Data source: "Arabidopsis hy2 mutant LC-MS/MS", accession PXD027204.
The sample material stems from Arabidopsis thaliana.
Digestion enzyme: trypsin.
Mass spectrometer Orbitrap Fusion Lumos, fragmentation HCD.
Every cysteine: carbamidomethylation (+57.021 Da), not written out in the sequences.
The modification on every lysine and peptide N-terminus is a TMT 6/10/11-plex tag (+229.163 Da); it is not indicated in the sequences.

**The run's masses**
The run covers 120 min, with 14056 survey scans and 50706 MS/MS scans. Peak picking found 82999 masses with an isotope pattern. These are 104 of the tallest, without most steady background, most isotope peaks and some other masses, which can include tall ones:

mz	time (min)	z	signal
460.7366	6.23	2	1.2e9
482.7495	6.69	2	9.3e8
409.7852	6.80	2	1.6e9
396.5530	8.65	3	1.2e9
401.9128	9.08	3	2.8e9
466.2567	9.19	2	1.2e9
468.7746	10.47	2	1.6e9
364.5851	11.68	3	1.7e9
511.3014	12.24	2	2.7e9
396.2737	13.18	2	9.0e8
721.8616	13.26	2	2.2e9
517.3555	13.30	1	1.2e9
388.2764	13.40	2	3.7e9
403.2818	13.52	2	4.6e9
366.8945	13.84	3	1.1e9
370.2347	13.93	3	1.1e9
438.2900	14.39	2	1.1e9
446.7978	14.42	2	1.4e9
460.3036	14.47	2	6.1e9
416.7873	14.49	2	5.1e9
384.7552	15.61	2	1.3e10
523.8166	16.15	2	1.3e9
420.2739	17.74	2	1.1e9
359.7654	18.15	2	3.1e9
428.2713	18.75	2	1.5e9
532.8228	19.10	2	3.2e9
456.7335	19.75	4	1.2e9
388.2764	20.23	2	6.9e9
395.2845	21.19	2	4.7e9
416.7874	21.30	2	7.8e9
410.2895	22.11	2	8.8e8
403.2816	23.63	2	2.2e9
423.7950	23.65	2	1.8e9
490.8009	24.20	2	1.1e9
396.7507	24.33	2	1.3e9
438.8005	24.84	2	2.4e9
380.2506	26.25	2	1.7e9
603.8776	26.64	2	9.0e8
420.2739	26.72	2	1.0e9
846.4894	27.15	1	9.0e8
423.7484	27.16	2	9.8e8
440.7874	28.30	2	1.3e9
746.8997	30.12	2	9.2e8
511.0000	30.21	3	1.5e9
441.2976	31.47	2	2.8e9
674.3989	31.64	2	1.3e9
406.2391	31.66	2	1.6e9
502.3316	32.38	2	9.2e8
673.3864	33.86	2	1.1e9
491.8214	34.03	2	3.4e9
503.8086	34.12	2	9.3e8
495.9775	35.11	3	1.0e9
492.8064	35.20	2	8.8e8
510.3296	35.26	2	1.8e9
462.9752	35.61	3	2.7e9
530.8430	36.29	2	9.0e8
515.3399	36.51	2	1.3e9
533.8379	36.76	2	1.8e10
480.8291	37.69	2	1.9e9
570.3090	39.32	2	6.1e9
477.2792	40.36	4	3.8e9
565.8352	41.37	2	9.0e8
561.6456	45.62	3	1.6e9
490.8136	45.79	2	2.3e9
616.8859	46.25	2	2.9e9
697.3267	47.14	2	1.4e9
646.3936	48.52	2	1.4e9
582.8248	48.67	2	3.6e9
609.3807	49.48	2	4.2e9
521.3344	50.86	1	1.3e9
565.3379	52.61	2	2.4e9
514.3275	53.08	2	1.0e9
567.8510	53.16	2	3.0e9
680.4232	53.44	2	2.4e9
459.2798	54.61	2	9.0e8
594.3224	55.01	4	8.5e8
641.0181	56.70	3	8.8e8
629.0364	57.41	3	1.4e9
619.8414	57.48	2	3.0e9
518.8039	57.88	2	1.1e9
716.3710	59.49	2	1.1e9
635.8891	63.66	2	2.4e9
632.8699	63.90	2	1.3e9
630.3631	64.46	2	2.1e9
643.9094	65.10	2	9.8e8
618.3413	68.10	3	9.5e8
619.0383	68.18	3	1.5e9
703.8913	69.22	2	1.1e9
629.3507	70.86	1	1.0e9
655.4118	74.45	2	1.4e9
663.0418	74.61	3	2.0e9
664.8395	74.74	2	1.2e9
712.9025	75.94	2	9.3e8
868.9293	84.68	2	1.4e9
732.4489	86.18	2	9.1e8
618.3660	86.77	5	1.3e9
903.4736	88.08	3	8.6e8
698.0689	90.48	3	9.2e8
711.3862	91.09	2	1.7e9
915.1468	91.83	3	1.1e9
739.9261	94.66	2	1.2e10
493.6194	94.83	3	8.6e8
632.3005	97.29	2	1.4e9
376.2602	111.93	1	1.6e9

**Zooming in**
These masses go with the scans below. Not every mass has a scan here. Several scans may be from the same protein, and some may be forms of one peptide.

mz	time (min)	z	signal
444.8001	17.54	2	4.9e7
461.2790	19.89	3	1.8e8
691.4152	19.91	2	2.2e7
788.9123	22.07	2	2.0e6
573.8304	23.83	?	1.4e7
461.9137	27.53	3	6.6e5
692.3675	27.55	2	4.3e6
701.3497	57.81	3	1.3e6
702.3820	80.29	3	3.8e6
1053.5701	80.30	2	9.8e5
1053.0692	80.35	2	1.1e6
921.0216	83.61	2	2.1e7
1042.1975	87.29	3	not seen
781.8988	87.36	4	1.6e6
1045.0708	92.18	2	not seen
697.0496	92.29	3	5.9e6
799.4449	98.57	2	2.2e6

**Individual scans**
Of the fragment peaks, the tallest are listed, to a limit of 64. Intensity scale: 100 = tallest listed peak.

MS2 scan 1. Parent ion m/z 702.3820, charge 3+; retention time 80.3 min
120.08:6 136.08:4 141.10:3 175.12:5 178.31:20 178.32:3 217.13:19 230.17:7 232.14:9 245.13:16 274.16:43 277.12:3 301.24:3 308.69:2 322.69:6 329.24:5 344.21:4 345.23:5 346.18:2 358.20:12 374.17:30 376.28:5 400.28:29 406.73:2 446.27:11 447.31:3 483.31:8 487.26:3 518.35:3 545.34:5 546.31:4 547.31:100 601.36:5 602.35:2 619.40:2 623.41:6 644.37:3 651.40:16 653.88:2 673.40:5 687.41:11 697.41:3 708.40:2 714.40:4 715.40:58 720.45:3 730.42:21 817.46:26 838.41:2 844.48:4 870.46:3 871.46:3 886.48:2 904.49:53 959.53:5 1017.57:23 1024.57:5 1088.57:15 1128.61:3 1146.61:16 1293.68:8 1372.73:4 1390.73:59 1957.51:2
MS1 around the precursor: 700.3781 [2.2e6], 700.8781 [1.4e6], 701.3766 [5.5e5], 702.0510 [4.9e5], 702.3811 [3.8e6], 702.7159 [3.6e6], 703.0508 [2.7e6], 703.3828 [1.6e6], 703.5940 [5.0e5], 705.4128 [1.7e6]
Peptide call: VAM[+15.9949]PAPFEISSGQVTIGR
Conf.: 99%
Source protein: hypothetical protein (AT9943_LOCUS7317, A0A7G2EBX1)
Peaks accounted for: y1 (175.12) | y2 (232.14) | y3 (345.23) | y4 (446.27) | y5 (545.34) | y6 (673.40) | y7 (730.42) | y8 (817.46) | y9 (904.49) | y10 (1017.57) | y11 (1146.61) | y12 (1293.68) | y13 (1390.73) | b1 (329.24) | b2 (400.28) | b3 (547.31) | b4 (644.37) | b5 (715.40) | b7 (959.53) | b8 (1088.57) | y9-18 (886.48) | y11-18 (1128.61) | y13-18 (1372.73) | b3-64 (483.31) | b5-64 (651.40) | b8-64 (1024.57) | a1 (301.24) | a5 (687.41) | int(PF-28) (217.13) | int(PF) (245.13) | int(FE) (277.12) | int(PFE) (374.17) | int(PFEI) (487.26) | immonium F (120.08) | whole tag (230.17)

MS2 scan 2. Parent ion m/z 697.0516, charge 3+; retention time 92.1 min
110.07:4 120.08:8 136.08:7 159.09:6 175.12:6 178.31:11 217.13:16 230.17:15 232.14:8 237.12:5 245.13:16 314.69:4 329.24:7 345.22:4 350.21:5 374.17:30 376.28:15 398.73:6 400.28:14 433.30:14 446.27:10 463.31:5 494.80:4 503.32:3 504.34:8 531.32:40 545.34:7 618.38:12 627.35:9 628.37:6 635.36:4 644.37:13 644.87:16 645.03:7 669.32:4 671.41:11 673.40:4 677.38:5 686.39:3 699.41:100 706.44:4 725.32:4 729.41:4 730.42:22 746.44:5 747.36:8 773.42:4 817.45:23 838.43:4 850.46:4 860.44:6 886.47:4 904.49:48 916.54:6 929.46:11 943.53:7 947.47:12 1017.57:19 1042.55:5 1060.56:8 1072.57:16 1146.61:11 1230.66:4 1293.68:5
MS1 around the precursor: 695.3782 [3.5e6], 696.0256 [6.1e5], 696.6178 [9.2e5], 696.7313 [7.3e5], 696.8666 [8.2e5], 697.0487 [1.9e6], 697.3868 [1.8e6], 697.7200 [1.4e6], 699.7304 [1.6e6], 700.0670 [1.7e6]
Relative to scan 1, this peptide measures about 15.99 Da lighter. Recurring here: scan 1's y5, y6, y7, y8, y9, y10, y11 and y12. Shifted by that mass: that scan's b3 to 531.32, b4 to 628.37, b5 to 699.41, b7 to 943.53, b8 to 1072.57.
Peptide call: VAMPAPFEISSGQVTIGR
Conf.: 99%
Source protein: hypothetical protein (AT9943_LOCUS7317, A0A7G2EBX1)
Peaks accounted for: y1 (175.12) | y2 (232.14) | y3 (345.22) | y4 (446.27) | y5 (545.34) | y6 (673.40) | y7 (730.42) | y8 (817.45) | y9 (904.49) | y10 (1017.57) | y11 (1146.61) | y12 (1293.68) | b1 (329.24) | b2 (400.28) | b3 (531.32) | b4 (628.37) | b5 (699.41) | b7 (943.53) | b8 (1072.57) | y9-18 (886.47) | a3 (503.32) | a5 (671.41) | int(PF-28) (217.13) | int(PF) (245.13) | int(PFE) (374.17) | immonium F (120.08) | whole tag (230.17)
Likely co-fragmented peptide: QEMELSLIGLQNAGK, charge 3, m/z 697.07; its peaks: y1 (376.28) | y2 (433.30) | y3 (504.34) | y4 (618.38) | y5 (746.44) | b4 (747.36) | b5 (860.44) | y7 (916.54) | b6 (947.47) | b7 (1060.56) | b9 (1230.66)

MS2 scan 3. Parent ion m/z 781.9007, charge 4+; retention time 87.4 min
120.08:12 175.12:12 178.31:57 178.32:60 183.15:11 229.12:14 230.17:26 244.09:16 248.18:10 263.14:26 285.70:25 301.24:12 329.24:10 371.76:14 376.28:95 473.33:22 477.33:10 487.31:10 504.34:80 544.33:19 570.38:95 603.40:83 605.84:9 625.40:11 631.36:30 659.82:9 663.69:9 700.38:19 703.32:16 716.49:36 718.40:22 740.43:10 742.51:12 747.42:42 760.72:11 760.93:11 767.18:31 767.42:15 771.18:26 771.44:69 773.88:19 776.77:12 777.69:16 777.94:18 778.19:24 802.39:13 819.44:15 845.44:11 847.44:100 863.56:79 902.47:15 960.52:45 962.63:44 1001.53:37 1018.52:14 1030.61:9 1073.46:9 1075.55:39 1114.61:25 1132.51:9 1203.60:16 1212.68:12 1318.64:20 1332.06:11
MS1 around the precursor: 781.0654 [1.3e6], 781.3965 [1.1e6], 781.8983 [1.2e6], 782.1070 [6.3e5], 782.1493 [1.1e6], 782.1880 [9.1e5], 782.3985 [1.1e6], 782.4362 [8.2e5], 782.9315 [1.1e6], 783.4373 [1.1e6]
Peptide call: VNTSSELDQDSEDGENNVVFIVQK
Conf.: 99%
Source protein: Probable methyltransferase PMT8 (At1g04430, Q940J9)
Peaks accounted for: y1 (376.28) | y2 (504.34) | y3 (603.40) | y4 (716.49) | y5 (863.56) | y6 (962.63) | b1 (329.24) | b3 (544.33) | b4 (631.36) | b5 (718.40) | b6 (847.44) | b7 (960.52) | b8 (1075.55) | b9 (1203.60) | b10 (1318.64) | y2-17 (487.31) | b5-18 (700.38) | a1 (301.24) | a6 (819.44) | int(LD) (229.12) | int(DQ) (244.09) | immonium F (120.08) | whole tag (230.17)

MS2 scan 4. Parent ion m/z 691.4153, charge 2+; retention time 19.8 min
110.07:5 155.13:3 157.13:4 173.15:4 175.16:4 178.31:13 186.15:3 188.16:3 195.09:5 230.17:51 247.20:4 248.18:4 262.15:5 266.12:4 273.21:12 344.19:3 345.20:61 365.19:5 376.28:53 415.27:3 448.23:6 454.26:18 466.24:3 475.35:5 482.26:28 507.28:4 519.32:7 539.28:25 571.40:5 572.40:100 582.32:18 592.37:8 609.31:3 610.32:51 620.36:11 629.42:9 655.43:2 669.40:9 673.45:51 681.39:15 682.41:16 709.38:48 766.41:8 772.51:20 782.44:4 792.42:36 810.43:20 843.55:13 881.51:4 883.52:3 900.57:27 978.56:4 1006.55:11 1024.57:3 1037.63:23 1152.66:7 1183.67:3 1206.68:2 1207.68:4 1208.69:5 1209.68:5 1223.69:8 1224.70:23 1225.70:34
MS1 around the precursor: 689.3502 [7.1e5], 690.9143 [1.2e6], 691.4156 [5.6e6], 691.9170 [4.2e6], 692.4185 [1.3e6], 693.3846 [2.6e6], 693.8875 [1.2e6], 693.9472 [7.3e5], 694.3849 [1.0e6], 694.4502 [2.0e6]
Peptide call: DHGAVTPVK
Conf.: 99%
Source protein: Cysteine protease RD19A (RD19A, P43296)
Peaks accounted for: y1 (376.28) | y2 (475.35) | y3 (572.40) | y4 (673.45) | y5 (772.51) | y6 (843.55) | y7 (900.57) | y8 (1037.63) | y8^2 (519.32) | b1 (345.20) | b2 (482.26) | b3 (539.28) | b4 (610.32) | b5 (709.38) | b6 (810.43) | b8 (1006.55) | y4-18 (655.43) | b6-18 (792.42) | a2 (454.26) | a4 (582.32) | a5 (681.39) | a6 (782.44) | a8 (978.56) | precursor-18^2 (682.41) | int(HG) (195.09) | int(HGA) (266.12) | int(HGAV) (365.19) | immonium H (110.07) | whole tag (230.17)

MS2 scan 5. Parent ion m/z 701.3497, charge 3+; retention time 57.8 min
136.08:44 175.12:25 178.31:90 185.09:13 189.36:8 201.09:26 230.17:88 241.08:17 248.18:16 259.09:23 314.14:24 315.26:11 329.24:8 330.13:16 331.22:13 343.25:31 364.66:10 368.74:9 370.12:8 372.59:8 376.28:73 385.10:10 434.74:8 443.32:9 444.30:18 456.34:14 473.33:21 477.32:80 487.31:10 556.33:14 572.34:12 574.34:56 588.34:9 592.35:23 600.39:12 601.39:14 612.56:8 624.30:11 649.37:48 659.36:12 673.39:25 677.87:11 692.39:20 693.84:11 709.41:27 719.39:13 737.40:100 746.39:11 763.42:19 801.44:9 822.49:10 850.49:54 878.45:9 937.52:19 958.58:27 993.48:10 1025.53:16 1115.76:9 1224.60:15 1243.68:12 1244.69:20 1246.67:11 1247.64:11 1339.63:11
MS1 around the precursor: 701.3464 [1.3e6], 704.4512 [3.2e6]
Peptide call: LGSSYLSGDDDNGDTK
Conf.: 99%
Source protein: Probable methyltransferase PMT8 (At1g04430, Q940J9)
Peaks accounted for: y1 (376.28) | y2 (477.32) | y3 (592.35) | y4 (649.37) | y5 (763.42) | y6 (878.45) | y7 (993.48) | b1 (343.25) | b3 (487.31) | b4 (574.34) | b5 (737.40) | b6 (850.49) | b7 (937.52) | b10 (1224.60) | b11 (1339.63) | y5-17 (746.39) | b4-18 (556.33) | b5-18 (719.39) | a1 (315.26) | a5 (709.41) | a6 (822.49) | immonium Y (136.08) | whole tag (230.17)

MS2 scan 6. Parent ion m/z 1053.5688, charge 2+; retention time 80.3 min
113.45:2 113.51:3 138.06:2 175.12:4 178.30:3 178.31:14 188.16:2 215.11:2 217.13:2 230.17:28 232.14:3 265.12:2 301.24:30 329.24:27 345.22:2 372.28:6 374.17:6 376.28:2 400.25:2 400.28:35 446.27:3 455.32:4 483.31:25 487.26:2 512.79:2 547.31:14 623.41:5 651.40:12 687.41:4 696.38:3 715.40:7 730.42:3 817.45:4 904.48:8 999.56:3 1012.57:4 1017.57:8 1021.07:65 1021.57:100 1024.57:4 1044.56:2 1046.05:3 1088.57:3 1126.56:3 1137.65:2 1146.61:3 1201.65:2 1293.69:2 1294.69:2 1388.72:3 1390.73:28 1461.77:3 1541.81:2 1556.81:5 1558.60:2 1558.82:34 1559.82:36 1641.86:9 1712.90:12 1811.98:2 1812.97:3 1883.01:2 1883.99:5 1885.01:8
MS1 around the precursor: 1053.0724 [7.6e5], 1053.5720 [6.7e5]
Peptide call: VAM[+15.9949]PAPFEISSGQVTIGR via the M+1 peak
Conf.: 99%
Source protein: hypothetical protein (AT9943_LOCUS7317, A0A7G2EBX1)
Peaks accounted for: y1 (175.12) | y2 (232.14) | y3 (345.22) | y4 (446.27) | y7 (730.42) | y8 (817.45) | y9 (904.48) | y10 (1017.57) | y11 (1146.61) | y12 (1293.69) | y13 (1390.73) | y14 (1461.77) | y15 (1558.82) | b1 (329.24) | b2 (400.28) | b3 (547.31) | b5 (715.40) | b8 (1088.57) | b9 (1201.65) | y2-17 (215.11) | y10-18 (999.56) | y17-64 (1712.90) | b3-64 (483.31) | b5-64 (651.40) | b8-64 (1024.57) | b9-64 (1137.65) | b14-18 (1641.86) | a1 (301.24) | a2 (372.28) | a5 (687.41) | precursor-64^2 (1021.07) | precursor-17^2 (1044.56) | int(PFE) (374.17) | int(PFEI) (487.26) | whole tag (230.17) | precursor-64^2 M+1 (1021.57) | y12 M+1 (1294.69) | y15 M+1 (1559.82)

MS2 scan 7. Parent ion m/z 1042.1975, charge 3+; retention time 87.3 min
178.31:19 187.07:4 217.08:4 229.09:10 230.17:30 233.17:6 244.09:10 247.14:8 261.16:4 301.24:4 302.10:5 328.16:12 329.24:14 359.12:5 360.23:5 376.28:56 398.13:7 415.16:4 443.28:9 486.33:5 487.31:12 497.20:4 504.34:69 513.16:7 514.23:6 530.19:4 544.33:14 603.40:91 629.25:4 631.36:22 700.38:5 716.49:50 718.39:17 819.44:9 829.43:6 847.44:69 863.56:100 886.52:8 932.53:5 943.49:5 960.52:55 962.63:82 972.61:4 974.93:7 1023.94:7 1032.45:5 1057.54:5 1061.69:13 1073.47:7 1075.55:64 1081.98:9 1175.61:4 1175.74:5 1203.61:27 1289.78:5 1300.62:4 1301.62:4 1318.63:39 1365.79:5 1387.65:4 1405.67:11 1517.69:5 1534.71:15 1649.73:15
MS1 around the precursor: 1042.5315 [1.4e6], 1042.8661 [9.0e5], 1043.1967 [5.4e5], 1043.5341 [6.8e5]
Same neutral mass as scan 3, in a different charge state and at about the same time. The peaks in common include scan 3's b9, b10, y1, y2, y3, y4, y5 and y6.
Peptide call: VNTSSELDQDSEDGENNVVFIVQK
Conf.: 99%
Source protein: Probable methyltransferase PMT8 (At1g04430, Q940J9)
Peaks accounted for: y1 (376.28) | y2 (504.34) | y3 (603.40) | y4 (716.49) | y5 (863.56) | y6 (962.63) | y7 (1061.69) | y8 (1175.74) | y9 (1289.78) | b1 (329.24) | b2 (443.28) | b3 (544.33) | b4 (631.36) | b5 (718.39) | b6 (847.44) | b7 (960.52) | b8 (1075.55) | b9 (1203.61) | b10 (1318.63) | b11 (1405.67) | b12 (1534.71) | b13 (1649.73) | y2-18 (486.33) | y2-17 (487.31) | b5-18 (700.38) | b6-18 (829.43) | b7-17 (943.49) | b8-18 (1057.54) | b10-18 (1300.62) | b10-17 (1301.62) | b11-18 (1387.65) | b12-17 (1517.69) | a1 (301.24) | a6 (819.44) | a7 (932.53) | a9 (1175.61) | int(GE) (187.07) | int(SE) (217.08) | int(NN) (229.09) | int(FI-28) (233.17) | int(DQ) (244.09) | int(VF) (247.14) | int(FI) (261.16) | int(EDG) (302.10) | int(NNV) (328.16) | int(DQD) (359.12) | int(VFI) (360.23) | int(GENN) (415.16) | whole tag (230.17)

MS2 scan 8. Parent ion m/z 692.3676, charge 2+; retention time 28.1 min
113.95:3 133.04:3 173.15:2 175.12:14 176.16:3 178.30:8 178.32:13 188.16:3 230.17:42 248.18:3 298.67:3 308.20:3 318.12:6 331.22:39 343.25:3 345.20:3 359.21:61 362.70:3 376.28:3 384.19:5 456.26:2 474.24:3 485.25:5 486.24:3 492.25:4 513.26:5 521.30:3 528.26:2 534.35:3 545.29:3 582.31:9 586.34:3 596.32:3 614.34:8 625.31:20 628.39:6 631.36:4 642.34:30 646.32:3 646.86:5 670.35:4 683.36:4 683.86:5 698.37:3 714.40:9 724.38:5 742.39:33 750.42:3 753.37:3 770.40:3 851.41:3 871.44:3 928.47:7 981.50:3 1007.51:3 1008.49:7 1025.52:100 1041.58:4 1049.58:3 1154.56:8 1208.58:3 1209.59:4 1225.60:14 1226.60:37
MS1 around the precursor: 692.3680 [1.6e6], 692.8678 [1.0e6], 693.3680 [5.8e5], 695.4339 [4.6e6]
Peptide call: EPGTQPPLCR
Conf.: 99%
Source protein: Probable methyltransferase PMT8 (At1g04430, Q940J9) (or a close relative)
Peaks accounted for: y1 (175.12) | y4 (545.29) | y5 (642.34) | y6 (770.40) | y7 (871.44) | y8 (928.47) | y9 (1025.52) | y9^2 (513.26) | b1 (359.21) | b2 (456.26) | b4 (614.34) | b5 (742.39) | b8 (1049.58) | y2-17 (318.12) | y4-17 (528.26) | y5-17 (625.31) | y6-17 (753.37) | y9-18 (1007.51) | y9-17 (1008.49) | b4-18 (596.32) | b5-18 (724.38) | a1 (331.22) | a4 (586.34) | a5 (714.40) | precursor-18^2 (683.36) | int(PPL) (308.20) | int(PGTQ) (384.19) | immonium C(cam) (133.04) | whole tag (230.17) | precursor-18^2 M+1 (683.86)

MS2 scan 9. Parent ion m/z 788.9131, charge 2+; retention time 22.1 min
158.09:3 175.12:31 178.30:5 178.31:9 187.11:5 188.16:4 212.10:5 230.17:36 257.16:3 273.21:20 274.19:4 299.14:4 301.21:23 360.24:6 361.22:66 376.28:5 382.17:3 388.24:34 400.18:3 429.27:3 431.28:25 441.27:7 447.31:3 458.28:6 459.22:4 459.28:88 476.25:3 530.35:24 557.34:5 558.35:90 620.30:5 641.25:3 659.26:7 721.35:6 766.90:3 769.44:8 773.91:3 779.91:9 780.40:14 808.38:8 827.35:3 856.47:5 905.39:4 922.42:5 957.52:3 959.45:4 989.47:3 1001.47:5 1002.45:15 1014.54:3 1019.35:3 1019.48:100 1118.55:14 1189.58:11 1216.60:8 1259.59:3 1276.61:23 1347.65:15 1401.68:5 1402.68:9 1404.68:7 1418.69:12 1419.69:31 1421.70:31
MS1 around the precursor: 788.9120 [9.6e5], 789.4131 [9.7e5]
Peptide call: ASAVPNSTGSDSVR
Conf.: 99%
Source protein: E3 ubiquitin-protein ligase ATL6 (ATL6, Q8RXX9)
Peaks accounted for: y1 (175.12) | y2 (274.19) | y3 (361.22) | y4 (476.25) | y6 (620.30) | y7 (721.35) | y8 (808.38) | y9 (922.42) | y10 (1019.48) | y11 (1118.55) | y12 (1189.58) | y13 (1276.61) | b1 (301.21) | b2 (388.24) | b3 (459.28) | b4 (558.35) | b6 (769.44) | b7 (856.47) | b8 (957.52) | b9 (1014.54) | b11 (1216.60) | y1-17 (158.09) | y2-17 (257.16) | y4-17 (459.22) | y9-17 (905.39) | y10-18 (1001.47) | y10-17 (1002.45) | y13-17 (1259.59) | b3-18 (441.27) | a1 (273.21) | a2 (360.24) | a3 (431.28) | a4 (530.35) | precursor-18^2 (779.91) | precursor-17^2 (780.40) | int(SV) (187.11) | int(PN) (212.10) | int(PNS) (299.14) | int(PNST) (400.18) | whole tag (230.17)

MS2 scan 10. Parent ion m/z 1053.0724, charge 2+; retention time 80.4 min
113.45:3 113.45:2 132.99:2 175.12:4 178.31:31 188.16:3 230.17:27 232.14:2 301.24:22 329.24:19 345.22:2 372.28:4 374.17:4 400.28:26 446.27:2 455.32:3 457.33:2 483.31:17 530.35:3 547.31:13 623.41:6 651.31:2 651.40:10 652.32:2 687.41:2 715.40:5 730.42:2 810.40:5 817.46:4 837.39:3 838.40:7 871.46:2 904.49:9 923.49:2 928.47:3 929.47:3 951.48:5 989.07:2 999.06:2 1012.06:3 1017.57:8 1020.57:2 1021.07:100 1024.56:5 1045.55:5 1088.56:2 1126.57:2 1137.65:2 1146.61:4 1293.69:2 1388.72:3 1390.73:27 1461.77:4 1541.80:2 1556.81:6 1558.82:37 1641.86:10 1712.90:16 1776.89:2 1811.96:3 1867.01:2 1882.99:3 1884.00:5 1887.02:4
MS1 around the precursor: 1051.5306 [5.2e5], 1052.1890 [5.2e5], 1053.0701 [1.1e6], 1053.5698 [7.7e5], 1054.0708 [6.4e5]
The same neutral mass as scan 1, in a different charge state and at about the same time. Recurring here: that scan's y4, y7, y8, y9, y10, y11, y12 and y13.
Peptide call: VAM[+15.9949]PAPFEISSGQVTIGR
Conf.: 99%
Source protein: hypothetical protein (AT9943_LOCUS7317, A0A7G2EBX1)
Peaks accounted for: y1 (175.12) | y2 (232.14) | y3 (345.22) | y4 (446.27) | y7 (730.42) | y8 (817.46) | y9 (904.49) | y10 (1017.57) | y11 (1146.61) | y12 (1293.69) | y13 (1390.73) | y14 (1461.77) | y15 (1558.82) | y17 (1776.89) | b1 (329.24) | b2 (400.28) | b3 (547.31) | b5 (715.40) | b8 (1088.56) | y15-17 (1541.80) | y17-64 (1712.90) | b3-64 (483.31) | b5-64 (651.40) | b9-64 (1137.65) | b14-18 (1641.86) | a1 (301.24) | a2 (372.28) | a5 (687.41) | precursor-64^2 (1021.07) | int(PFE) (374.17) | whole tag (230.17)

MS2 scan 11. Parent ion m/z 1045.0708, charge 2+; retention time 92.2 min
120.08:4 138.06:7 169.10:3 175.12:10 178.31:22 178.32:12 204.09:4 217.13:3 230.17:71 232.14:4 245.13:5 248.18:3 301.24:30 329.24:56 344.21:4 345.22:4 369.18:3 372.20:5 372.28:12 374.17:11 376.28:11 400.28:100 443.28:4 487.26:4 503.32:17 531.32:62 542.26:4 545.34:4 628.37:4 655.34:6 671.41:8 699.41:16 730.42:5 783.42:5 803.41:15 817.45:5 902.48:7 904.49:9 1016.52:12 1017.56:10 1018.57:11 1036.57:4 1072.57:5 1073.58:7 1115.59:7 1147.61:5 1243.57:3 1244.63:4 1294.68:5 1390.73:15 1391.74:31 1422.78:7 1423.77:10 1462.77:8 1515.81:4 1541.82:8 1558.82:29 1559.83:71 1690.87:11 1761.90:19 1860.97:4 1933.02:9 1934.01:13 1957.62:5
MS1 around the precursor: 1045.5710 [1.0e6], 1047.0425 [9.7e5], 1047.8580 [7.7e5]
Same neutral mass as scan 2, at another charge and at about the same time. The peaks in common include that scan's b8, y1, y2, y3, y5, y7, y8 and y9.
Peptide call: VAMPAPFEISSGQVTIGR
Conf.: 99%
Source protein: hypothetical protein (AT9943_LOCUS7317, A0A7G2EBX1)
Peaks accounted for: y1 (175.12) | y2 (232.14) | y3 (345.22) | y5 (545.34) | y7 (730.42) | y8 (817.45) | y9 (904.49) | y13 (1390.73) | y15 (1558.82) | b1 (329.24) | b2 (400.28) | b3 (531.32) | b4 (628.37) | b5 (699.41) | b8 (1072.57) | a1 (301.24) | a2 (372.28) | a3 (503.32) | a5 (671.41) | int(PA) (169.10) | int(PF-28) (217.13) | int(PF) (245.13) | int(PFE) (374.17) | int(PFEI) (487.26) | int(PAPFE) (542.26) | int(PAPFEI) (655.34) | immonium F (120.08) | whole tag (230.17)

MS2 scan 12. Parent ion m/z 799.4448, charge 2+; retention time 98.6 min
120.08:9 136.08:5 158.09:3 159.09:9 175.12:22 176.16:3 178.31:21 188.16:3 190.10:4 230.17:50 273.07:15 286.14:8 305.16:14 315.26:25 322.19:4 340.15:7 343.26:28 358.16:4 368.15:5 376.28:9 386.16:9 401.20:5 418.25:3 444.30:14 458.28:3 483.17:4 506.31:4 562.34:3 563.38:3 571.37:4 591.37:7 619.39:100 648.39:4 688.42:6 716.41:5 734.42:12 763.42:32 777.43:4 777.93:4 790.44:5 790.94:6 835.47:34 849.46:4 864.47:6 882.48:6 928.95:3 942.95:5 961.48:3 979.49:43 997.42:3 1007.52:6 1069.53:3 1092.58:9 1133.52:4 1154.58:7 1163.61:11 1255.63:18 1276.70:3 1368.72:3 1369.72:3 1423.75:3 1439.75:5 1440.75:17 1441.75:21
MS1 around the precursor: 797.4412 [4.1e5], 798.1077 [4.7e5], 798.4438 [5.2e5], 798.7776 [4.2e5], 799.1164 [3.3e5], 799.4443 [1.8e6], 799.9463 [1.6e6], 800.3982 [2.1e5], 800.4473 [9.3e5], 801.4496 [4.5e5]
Peptide call: ITFGDTN[+0.9840]LAIFR
Conf.: 99%
Source protein: hypothetical protein (AT9943_LOCUS7317, A0A7G2EBX1)
Peaks accounted for: y1 (175.12) | y2 (322.19) | y4 (506.31) | y5 (619.39) | y6 (734.42) | y7 (835.47) | y9 (1007.52) | y10 (1154.58) | y11 (1255.63) | b1 (343.26) | b2 (444.30) | b3 (591.37) | b4 (648.39) | b5 (763.42) | b6 (864.47) | b7 (979.49) | b8 (1092.58) | b9 (1163.61) | b10 (1276.70) | y1-17 (158.09) | y2-17 (305.16) | b7-18 (961.48) | a1 (315.26) | a3 (563.38) | precursor-18^2 (790.44) | int(TN[+0.9840]LA) (401.20) | immonium F (120.08) | whole tag (230.17) | precursor-18^2 M+1 (790.94)

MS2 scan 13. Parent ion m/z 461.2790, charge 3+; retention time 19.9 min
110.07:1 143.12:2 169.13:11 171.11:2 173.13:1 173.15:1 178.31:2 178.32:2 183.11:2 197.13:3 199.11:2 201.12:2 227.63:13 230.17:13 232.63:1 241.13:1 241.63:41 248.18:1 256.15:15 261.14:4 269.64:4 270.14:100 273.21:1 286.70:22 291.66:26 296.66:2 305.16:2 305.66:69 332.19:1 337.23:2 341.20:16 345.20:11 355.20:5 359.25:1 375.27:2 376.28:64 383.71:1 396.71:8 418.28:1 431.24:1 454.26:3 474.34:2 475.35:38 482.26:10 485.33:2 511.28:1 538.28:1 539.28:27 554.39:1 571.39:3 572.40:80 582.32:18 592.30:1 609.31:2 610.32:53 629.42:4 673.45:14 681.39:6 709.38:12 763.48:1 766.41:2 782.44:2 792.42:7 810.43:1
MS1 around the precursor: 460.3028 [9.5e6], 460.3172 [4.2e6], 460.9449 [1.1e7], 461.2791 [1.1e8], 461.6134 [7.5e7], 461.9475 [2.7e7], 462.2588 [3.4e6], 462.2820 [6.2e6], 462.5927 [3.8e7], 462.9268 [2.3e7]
The same neutral mass as scan 4, at another charge and at about the same time. Recurring here: scan 4's b3, b4, b5, b6, y1, y2, y3 and y4.
Peptide call: DHGAVTPVK
Conf.: 99%
Source protein: Cysteine protease RD19A (RD19A, P43296)
Peaks accounted for: y1 (376.28) | y2 (475.35) | y3 (572.40) | y3^2 (286.70) | y4 (673.45) | y4^2 (337.23) | b1 (345.20) | b2 (482.26) | b2^2 (241.63) | b3 (539.28) | b3^2 (270.14) | b4 (610.32) | b4^2 (305.66) | b5 (709.38) | b5^2 (355.20) | b6 (810.43) | y1-17 (359.25) | y3-18 (554.39) | b2-18^2 (232.63) | b3-18^2 (261.14) | b4-18 (592.30) | b4-18^2 (296.66) | b6-18 (792.42) | b6-18^2 (396.71) | a2 (454.26) | a3 (511.28) | a4 (582.32) | a5 (681.39) | a6 (782.44) | int(AV-28) (143.12) | int(PV-28) (169.13) | int(AV) (171.11) | int(VT-28) (173.13) | int(VT-18) (183.11) | int(PV) (197.13) | int(TP) (199.11) | int(VT) (201.12) | immonium H (110.07) | whole tag (230.17)

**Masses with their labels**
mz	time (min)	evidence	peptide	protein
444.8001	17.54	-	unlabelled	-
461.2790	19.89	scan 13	DHGAVTPVK	RD19A
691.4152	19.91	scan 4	DHGAVTPVK	RD19A
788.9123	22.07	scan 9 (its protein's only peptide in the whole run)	ASAVPNSTGSDSVR	ATL6 (rests on one peptide)
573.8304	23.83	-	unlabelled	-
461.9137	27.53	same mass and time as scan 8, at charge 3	EPGTQPPLCR	At1g04430 (or a close relative)
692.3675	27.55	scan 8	EPGTQPPLCR	At1g04430 (or a close relative)
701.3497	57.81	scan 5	LGSSYLSGDDDNGDTK	At1g04430
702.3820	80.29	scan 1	VAM[+15.9949]PAPFEISSGQVTIGR	hypothetical protein (A0A7G2EBX1)
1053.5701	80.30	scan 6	VAM[+15.9949]PAPFEISSGQVTIGR via the M+1 peak	hypothetical protein (A0A7G2EBX1)
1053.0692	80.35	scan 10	VAM[+15.9949]PAPFEISSGQVTIGR	hypothetical protein (A0A7G2EBX1)
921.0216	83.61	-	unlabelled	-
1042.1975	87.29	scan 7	VNTSSELDQDSEDGENNVVFIVQK	At1g04430
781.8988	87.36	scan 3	VNTSSELDQDSEDGENNVVFIVQK	At1g04430
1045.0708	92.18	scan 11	VAMPAPFEISSGQVTIGR	hypothetical protein (A0A7G2EBX1)
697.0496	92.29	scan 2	VAMPAPFEISSGQVTIGR	hypothetical protein (A0A7G2EBX1)
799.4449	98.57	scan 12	ITFGDTN[+0.9840]LAIFR	hypothetical protein (A0A7G2EBX1)

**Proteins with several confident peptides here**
- Scans 1, 2, 6, 10, 11 and 12: 2 peptides of hypothetical protein (AT9943_LOCUS7317, A0A7G2EBX1). These scans cover residues 735-752 and 812-823 of its 840 residues.
- Scans 3, 5, 7 and 8: 3 peptides of Probable methyltransferase PMT8 (At1g04430, Q940J9). These scans cover residues 51-66, 368-377 and 587-610 of its 623 residues. 1 of the peptides could also come from a close relative.